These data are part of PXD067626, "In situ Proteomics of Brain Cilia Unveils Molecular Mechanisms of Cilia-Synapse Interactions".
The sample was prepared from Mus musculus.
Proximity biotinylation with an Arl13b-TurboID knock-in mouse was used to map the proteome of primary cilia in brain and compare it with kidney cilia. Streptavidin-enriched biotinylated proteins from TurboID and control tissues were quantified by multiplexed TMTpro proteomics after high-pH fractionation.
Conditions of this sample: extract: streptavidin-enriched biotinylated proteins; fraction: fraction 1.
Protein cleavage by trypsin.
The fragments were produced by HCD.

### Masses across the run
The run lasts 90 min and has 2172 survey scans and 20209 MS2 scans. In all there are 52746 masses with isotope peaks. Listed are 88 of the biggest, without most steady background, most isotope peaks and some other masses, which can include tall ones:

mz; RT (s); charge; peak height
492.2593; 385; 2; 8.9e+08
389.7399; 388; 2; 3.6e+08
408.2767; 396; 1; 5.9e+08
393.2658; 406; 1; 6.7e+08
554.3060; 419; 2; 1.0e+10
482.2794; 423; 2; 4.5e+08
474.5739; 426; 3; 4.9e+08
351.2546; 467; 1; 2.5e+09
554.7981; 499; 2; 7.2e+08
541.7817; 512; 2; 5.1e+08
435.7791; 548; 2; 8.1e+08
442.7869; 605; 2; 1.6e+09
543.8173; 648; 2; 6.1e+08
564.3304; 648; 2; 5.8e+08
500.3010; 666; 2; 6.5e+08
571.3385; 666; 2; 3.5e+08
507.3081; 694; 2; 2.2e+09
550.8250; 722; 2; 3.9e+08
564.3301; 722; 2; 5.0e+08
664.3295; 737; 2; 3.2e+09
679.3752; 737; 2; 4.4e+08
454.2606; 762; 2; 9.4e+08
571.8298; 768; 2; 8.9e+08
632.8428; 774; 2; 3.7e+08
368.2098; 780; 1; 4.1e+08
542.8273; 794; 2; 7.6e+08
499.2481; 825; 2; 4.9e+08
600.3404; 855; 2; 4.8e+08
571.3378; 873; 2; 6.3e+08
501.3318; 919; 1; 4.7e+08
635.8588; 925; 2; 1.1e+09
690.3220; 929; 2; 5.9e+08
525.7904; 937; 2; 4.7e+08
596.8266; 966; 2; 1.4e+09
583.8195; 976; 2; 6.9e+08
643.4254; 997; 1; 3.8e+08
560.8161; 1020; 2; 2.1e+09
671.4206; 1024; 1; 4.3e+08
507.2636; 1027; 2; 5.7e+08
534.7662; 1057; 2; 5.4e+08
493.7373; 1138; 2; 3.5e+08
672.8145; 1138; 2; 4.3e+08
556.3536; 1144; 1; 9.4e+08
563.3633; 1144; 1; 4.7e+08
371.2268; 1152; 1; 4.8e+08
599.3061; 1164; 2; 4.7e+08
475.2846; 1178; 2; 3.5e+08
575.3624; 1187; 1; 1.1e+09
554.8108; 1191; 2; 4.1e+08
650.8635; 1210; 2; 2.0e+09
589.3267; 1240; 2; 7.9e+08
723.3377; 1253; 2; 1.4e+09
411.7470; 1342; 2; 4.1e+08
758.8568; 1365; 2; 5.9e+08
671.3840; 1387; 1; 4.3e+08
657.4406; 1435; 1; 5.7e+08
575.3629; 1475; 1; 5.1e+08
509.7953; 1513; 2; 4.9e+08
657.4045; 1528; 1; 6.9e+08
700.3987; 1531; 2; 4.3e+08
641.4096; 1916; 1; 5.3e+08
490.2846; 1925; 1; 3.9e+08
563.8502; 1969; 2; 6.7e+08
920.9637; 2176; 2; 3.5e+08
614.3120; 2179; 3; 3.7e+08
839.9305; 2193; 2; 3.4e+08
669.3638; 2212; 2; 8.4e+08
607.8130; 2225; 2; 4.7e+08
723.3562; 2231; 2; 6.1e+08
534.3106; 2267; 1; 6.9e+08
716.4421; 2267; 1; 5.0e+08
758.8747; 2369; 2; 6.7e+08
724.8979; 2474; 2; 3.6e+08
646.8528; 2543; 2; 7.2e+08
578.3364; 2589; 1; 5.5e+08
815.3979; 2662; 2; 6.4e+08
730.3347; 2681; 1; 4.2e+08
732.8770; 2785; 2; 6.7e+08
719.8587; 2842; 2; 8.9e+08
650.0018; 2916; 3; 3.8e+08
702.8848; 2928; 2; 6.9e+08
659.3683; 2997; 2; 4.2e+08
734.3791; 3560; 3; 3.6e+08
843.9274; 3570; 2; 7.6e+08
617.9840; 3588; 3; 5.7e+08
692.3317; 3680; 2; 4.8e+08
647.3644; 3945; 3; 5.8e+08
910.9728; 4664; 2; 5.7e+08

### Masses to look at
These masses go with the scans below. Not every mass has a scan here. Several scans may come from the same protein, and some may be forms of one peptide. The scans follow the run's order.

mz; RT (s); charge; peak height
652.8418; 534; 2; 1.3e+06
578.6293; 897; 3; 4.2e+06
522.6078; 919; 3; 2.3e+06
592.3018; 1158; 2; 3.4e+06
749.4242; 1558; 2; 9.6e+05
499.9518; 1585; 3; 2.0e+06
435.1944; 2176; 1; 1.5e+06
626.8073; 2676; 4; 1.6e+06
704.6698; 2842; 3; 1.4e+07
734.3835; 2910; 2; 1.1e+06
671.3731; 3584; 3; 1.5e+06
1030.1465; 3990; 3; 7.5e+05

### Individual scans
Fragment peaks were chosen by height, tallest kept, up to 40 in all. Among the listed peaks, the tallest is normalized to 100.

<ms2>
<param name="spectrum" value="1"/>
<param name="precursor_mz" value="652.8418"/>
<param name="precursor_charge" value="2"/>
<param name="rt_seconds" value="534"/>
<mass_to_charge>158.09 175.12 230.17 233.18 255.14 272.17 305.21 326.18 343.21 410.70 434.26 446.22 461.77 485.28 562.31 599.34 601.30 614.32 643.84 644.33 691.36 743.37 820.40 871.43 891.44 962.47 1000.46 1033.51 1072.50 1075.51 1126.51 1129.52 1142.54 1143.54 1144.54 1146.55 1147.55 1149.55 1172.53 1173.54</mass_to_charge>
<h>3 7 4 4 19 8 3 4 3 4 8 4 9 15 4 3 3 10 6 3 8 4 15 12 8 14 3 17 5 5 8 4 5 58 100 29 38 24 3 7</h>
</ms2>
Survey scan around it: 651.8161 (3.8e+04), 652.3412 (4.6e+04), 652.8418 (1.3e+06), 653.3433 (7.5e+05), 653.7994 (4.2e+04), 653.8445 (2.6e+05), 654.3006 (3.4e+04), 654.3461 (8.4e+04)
Top candidate: [+304.2071]-EQEEAAAPR
Certainty: 99%
Lower-ranked matches: n/a
From: Exocyst complex component 8 (Exoc8, Q6PGF7)
Ion assignments: y1 (175.12), y2 (272.17), y3 (343.21), y5 (485.28), y6 (614.32), y7 (743.37), y8 (871.43), b1 (434.26), b2 (562.31), b3 (691.36), b4 (820.40), b5 (891.44), b6 (962.47), b7 (1033.51), y1-17 (158.09), y2-17 (255.14), y3-17 (326.18), parent-18^2 (643.84), parent-17^2 (644.33), cleaved tag (305.21)

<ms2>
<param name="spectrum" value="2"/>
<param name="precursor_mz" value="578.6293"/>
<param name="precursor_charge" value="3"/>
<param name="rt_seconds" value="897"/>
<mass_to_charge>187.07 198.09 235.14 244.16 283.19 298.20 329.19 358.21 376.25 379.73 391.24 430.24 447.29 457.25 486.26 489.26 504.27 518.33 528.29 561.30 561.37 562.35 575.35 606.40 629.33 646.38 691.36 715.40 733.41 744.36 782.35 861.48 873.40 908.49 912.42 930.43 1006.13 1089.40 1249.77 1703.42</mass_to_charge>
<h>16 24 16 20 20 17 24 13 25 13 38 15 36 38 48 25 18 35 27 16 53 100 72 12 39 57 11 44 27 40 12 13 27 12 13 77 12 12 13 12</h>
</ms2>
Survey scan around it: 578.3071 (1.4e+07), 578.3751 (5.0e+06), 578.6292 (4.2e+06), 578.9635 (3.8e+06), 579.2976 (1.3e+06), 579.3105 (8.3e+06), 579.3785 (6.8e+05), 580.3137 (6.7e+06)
Top candidate: [+304.2071]-AAAGASAGEDTAGAGPR
Certainty: 99%
Lower-ranked matches: n/a
From: Exocyst complex component 8 (Exoc8, Q6PGF7)
Ion assignments: y3 (329.19), y5 (457.25), y6 (528.29), y7 (629.33), y8 (744.36), y9 (873.40), y10 (930.43), b1 (376.25), b2 (447.29), b3 (518.33), b4 (575.35), b5 (646.38), b6 (733.41), b8 (861.48), y10-18 (912.42), b6-18 (715.40), internal GE (187.07)

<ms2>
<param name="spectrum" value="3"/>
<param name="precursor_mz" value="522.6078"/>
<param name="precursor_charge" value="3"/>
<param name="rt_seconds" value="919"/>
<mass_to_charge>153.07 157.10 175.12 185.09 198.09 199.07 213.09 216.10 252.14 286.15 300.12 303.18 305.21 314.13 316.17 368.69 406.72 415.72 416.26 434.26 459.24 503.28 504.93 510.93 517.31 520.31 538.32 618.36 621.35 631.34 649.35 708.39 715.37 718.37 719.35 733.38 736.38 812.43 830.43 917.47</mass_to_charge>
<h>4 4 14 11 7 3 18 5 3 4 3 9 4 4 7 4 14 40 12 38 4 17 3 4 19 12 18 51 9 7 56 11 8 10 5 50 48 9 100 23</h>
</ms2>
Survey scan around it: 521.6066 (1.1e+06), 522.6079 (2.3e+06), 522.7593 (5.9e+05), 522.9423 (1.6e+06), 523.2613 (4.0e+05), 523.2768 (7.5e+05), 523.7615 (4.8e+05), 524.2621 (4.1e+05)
Top candidate: [+304.2071]-ESQSPDTTIQR
Certainty: 99%
Lower-ranked matches: n/a
From: Transportin-1 (Tnpo1, Q8BFY9)
Ion assignments: y1 (175.12), y2 (303.18), y3 (416.26), y4 (517.31), y5 (618.36), y6 (733.38), y7 (830.43), y7^2 (415.72), y8 (917.47), y8^2 (459.24), b1 (434.26), b3 (649.35), b4 (736.38), y2-17 (286.15), y6-18 (715.37), y7-18 (812.43), y7-18^2 (406.72), b2-18 (503.28), b3-18 (631.34), b4-18 (718.37), b4-17 (719.35), a3 (621.35), a4 (708.39), internal SP-28 (157.10), internal SP (185.09), internal SQ-18 (198.09), internal PD (213.09), internal SQ (216.10), internal SPD (300.12), internal PDT (314.13), cleaved tag (305.21)

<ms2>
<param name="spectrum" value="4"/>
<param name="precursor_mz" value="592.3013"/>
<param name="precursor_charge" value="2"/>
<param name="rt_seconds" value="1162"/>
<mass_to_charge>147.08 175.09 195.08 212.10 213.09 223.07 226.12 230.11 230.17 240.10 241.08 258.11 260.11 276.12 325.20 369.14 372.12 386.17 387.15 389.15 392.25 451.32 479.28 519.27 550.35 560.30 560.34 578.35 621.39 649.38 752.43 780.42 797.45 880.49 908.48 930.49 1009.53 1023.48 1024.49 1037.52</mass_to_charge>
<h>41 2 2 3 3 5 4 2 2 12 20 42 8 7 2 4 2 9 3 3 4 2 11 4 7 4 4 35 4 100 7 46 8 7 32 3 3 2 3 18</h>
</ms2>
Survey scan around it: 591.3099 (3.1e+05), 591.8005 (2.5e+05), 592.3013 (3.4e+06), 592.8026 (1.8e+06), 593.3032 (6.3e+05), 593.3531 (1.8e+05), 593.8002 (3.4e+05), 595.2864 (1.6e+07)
Top candidate: [+304.2071]-SSVAMQEQ
Certainty: 99%
Lower-ranked matches: n/a
From: Neurobeachin (Nbea, Q9EPN1)
Ion assignments: y1 (147.08), y2 (276.12), b1 (392.25), b2 (479.28), b3 (578.35), b4 (649.38), b5 (780.42), b6 (908.48), b7 (1037.52), y2-18 (258.11), y3-18 (386.17), y3-17 (387.15), b3-18 (560.34), a3 (550.35), a4 (621.39), a5 (752.43), a6 (880.49), a7 (1009.53), internal MQ (260.11), internal MQE (389.15)

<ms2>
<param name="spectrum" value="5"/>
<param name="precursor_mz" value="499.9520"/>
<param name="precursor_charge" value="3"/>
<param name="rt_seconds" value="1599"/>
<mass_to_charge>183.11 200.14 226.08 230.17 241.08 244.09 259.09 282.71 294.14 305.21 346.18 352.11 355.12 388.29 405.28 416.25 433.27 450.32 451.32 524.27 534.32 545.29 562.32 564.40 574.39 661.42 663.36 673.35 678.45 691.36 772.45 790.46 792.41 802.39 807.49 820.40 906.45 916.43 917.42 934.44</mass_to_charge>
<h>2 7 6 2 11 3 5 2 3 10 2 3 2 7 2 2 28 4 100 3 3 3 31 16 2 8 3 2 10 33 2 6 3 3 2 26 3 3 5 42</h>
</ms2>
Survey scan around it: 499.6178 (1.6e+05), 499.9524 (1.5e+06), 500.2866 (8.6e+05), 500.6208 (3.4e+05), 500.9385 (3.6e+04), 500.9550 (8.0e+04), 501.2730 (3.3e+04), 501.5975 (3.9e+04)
Top candidate: [+304.2071]-QEEENIK[+304.2071]
Certainty: 99%
Lower-ranked matches: n/a
From: Neurobeachin (Nbea, Q9EPN1)
Ion assignments: y1 (451.32), y2 (564.40), y2^2 (282.71), y3 (678.45), y4 (807.49), b1 (433.27), b2 (562.32), b3 (691.36), b4 (820.40), b5 (934.44), y3-17 (661.42), y4-17 (790.46), b2-17 (545.29), b3-18 (673.35), b4-18 (802.39), b5-18 (916.43), b5-17 (917.42), a1 (405.28), a2 (534.32), a3 (663.36), a4 (792.41), a5 (906.45), internal EN-18 (226.08), internal EE-18 (241.08), internal EN (244.09), internal EE (259.09), cleaved tag (305.21)

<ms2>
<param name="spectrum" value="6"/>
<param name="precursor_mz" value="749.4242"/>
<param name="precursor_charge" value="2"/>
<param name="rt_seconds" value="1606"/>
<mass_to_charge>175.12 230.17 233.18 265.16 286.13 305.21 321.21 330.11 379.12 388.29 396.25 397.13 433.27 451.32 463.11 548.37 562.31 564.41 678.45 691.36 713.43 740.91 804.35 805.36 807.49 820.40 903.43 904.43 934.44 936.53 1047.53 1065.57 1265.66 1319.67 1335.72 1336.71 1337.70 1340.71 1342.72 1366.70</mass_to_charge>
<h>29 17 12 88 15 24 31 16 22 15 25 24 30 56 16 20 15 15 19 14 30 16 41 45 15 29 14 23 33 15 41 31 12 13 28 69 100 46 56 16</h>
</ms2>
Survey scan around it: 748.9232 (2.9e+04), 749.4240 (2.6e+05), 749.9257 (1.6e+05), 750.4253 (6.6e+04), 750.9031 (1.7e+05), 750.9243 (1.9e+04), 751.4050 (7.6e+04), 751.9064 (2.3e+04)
Same neutral mass as scan 5, at another charge and at about the same time. The peaks in common include that scan's b2, b3, b4, b5, y1, y2, y3 and y4.
Top candidate: [+304.2071]-QEEENIK[+304.2071]
Certainty: 99%
Lower-ranked matches: n/a
From: Neurobeachin (Nbea, Q9EPN1)
Ion assignments: y1 (451.32), y2 (564.41), y3 (678.45), y4 (807.49), y5 (936.53), y6 (1065.57), b1 (433.27), b2 (562.31), b3 (691.36), b4 (820.40), b5 (934.44), b6 (1047.53), parent-17^2 (740.91), cleaved tag (305.21)

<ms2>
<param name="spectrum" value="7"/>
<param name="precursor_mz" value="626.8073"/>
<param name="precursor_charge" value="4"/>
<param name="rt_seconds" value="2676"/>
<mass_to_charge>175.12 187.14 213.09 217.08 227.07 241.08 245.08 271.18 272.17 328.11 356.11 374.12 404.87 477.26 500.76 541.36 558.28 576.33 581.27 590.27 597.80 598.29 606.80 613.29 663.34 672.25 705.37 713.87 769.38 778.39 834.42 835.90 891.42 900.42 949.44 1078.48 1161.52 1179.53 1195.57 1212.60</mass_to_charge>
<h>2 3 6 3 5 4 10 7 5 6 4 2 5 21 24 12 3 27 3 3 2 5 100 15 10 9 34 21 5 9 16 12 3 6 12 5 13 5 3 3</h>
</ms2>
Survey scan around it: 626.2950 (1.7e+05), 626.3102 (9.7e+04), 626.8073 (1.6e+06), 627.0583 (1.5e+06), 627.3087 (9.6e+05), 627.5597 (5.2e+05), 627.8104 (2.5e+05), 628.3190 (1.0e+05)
Top candidate: [+304.2071]-GDVEEDETIPDSEQDIRPR
Certainty: 99%
Lower-ranked matches: n/a
From: Transportin-1 (Tnpo1, Q8BFY9)
Ion assignments: y1 (175.12), y2 (272.17), y4 (541.36), y4^2 (271.18), y8^2 (500.76), y9^2 (558.28), y10 (1212.60), y10^2 (606.80), y10^3 (404.87), y11^2 (663.34), y12^2 (713.87), y13^2 (778.39), y14^2 (835.90), y15^2 (900.42), b2 (477.26), b3 (576.33), b4 (705.37), b5 (834.42), b6 (949.44), b7 (1078.48), b8 (1179.53), y10-17 (1195.57), y10-18^2 (597.80), y10-17^2 (598.29), y13-18^2 (769.38), y15-18^2 (891.42), b8-18 (1161.52), internal PD (213.09), internal SE (217.08), internal ED-18 (227.07), internal ED (245.08), internal EED-18 (356.11), internal EED (374.12), internal PDSEQD (672.25)

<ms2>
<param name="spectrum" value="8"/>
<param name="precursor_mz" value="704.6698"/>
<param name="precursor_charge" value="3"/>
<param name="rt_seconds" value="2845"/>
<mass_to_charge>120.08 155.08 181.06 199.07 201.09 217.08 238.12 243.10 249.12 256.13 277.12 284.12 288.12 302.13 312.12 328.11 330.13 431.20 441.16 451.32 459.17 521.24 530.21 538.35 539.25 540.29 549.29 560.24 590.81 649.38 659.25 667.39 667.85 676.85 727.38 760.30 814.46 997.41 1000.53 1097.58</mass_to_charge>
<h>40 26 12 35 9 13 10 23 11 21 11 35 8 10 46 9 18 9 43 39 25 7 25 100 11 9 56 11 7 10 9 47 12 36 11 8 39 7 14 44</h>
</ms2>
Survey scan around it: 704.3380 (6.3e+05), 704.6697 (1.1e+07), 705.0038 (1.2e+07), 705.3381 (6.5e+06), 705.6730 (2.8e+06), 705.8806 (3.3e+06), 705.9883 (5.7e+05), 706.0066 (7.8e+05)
Top candidate: [+42.0106]-AESEAETPGTPGEFESK[+304.2071]
Certainty: 99%
Lower-ranked matches: n/a
From: Sulfotransferase 4A1 (Sult4a1, P63046)
Ion assignments: y1 (451.32), y2 (538.35), y3 (667.39), y4 (814.46), y6 (1000.53), y7 (1097.58), y7^2 (549.29), y10^2 (676.85), y11^2 (727.38), b2 (243.10), b3 (330.13), b4 (459.17), b5 (530.21), b6 (659.25), b7 (760.30), y3-18 (649.38), y7-18^2 (540.29), y8-18^2 (590.81), y10-18^2 (667.85), b3-18 (312.12), b4-18 (441.16), b10-18 (997.41), a3 (302.13), internal PG (155.08), internal ES-18 (199.07), internal EA (201.09), internal ES (217.08), internal TPG-18 (238.12), internal EF-28 (249.12), internal TPG (256.13), internal EF (277.12), internal PGE (284.12), internal SEA (288.12), internal PGEF (431.20), internal PGTPGE (539.25), internal PGEFE (560.24), imm. F (120.08)

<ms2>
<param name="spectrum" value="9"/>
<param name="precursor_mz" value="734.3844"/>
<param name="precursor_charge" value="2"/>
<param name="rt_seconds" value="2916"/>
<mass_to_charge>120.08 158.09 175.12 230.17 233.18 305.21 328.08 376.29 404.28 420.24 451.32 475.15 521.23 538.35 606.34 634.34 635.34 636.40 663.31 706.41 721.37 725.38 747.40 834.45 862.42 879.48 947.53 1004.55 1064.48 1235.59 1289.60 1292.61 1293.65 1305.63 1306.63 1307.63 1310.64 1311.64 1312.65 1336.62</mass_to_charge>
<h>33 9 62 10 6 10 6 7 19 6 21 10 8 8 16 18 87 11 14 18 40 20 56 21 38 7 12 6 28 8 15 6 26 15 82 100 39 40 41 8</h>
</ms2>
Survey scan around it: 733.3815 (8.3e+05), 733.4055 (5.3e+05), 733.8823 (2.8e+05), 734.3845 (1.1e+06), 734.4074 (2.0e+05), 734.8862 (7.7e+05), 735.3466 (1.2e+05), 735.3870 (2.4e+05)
Top candidate: [+304.2071]-VSDDILGSSDR
Certainty: 99%
Lower-ranked matches: n/a
From: Neurobeachin (Nbea, Q9EPN1)
Ion assignments: y1 (175.12), y5 (521.23), y7 (747.40), y8 (862.42), y10 (1064.48), b1 (404.28), b3 (606.34), b4 (721.37), b5 (834.45), b6 (947.53), b7 (1004.55), b10 (1293.65), y1-17 (158.09), a1 (376.29), parent-18^2 (725.38), cleaved tag (305.21)

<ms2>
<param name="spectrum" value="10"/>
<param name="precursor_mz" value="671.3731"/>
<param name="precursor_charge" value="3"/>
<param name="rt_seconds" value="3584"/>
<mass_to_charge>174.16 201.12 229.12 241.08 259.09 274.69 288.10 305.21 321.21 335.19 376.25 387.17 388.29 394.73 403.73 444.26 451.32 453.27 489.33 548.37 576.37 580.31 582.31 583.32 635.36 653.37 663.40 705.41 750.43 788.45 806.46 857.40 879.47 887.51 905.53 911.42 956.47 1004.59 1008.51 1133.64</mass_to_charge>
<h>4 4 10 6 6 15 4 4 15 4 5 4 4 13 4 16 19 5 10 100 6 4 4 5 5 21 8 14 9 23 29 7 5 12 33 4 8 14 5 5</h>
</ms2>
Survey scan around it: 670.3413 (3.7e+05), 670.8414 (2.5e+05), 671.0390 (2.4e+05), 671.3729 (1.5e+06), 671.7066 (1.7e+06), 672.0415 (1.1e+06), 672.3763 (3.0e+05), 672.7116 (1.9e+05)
Top candidate: [+304.2071]-ALSETVVEESDPK[+304.2071]
Certainty: 99%
Lower-ranked matches: n/a
From: Volume-regulated anion channel subunit LRRC8A (Lrrc8a, Q80WG5)
Ion assignments: y1 (451.32), y2 (548.37), y2^2 (274.69), y3 (663.40), y4 (750.43), y5 (879.47), y6 (1008.51), b1 (376.25), b2 (489.33), b3 (576.37), b4 (705.41), b5 (806.46), b6 (905.53), b7 (1004.59), b8 (1133.64), b5-18 (788.45), b6-18 (887.51), internal LS (201.12), internal VE (229.12), internal EE-18 (241.08), internal EE (259.09), cleaved tag (305.21)

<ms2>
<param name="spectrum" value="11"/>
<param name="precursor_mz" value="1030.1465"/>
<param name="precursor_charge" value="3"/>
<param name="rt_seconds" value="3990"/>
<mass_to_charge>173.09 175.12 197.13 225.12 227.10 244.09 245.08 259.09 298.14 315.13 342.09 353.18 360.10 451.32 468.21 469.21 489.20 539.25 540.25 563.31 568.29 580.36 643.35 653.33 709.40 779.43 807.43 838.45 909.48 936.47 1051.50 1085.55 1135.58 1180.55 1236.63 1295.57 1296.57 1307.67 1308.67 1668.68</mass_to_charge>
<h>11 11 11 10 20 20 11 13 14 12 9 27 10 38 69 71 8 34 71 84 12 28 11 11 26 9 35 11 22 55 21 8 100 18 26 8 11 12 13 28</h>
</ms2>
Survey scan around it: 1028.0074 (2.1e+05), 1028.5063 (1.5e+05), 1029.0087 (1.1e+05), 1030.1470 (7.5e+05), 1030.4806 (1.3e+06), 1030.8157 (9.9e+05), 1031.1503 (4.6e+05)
Top candidate: [+304.2071]-GSNPFEDEDDEELATPEAEEEK[+304.2071]
Certainty: 99%
Lower-ranked matches: n/a
From: Exocyst complex component 8 (Exoc8, Q6PGF7)
Ion assignments: y1 (451.32), y2 (580.36), y3 (709.40), y4 (838.45), y5 (909.48), y7 (1135.58), y7^2 (568.29), y8 (1236.63), y9 (1307.67), b3 (563.31), b5 (807.43), b6 (936.47), b7 (1051.50), b8 (1180.55), b9 (1295.57), b12 (1668.68), a5 (779.43), internal AT (173.09), internal PE (227.10), internal ED (245.08), internal EE (259.09), internal PEA (298.14), internal DED-18 (342.09), internal DED (360.10), internal PFED (489.20), b9 M+1 (1296.57), y9 M+1 (1308.67)

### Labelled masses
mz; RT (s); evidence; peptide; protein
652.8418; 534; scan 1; [+304.2071]-EQEEAAAPR; Exoc8
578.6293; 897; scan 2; [+304.2071]-AAAGASAGEDTAGAGPR; Exoc8
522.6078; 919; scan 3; [+304.2071]-ESQSPDTTIQR; Tnpo1
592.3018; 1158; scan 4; [+304.2071]-SSVAMQEQ; Nbea
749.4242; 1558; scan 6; [+304.2071]-QEEENIK[+304.2071]; Nbea
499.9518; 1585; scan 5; [+304.2071]-QEEENIK[+304.2071]; Nbea
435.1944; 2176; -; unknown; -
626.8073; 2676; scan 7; [+304.2071]-GDVEEDETIPDSEQDIRPR; Tnpo1
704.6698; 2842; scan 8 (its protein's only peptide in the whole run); [+42.0106]-AESEAETPGTPGEFESK[+304.2071]; Sult4a1 (rests on one peptide)
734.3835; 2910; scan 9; [+304.2071]-VSDDILGSSDR; Nbea
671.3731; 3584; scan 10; [+304.2071]-ALSETVVEESDPK[+304.2071]; Lrrc8a
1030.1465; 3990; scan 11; [+304.2071]-GSNPFEDEDDEELATPEAEEEK[+304.2071]; Exoc8

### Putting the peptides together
- Scans 1, 2 and 11: 3 peptides of Exocyst complex component 8 (Exoc8, Q6PGF7). These scans cover residues 105-121, 282-290 and 299-320 of its 716 residues.
- Scans 3 and 7: 2 peptides of Transportin-1 (Tnpo1, Q8BFY9). These scans cover residues 29-39 and 328-346 of its 898 residues.
- Scans 4, 5, 6 and 9: 3 peptides of Neurobeachin (Nbea, Q9EPN1). These scans cover residues 527-534, 958-964 and 1023-1033 of its 2936 residues.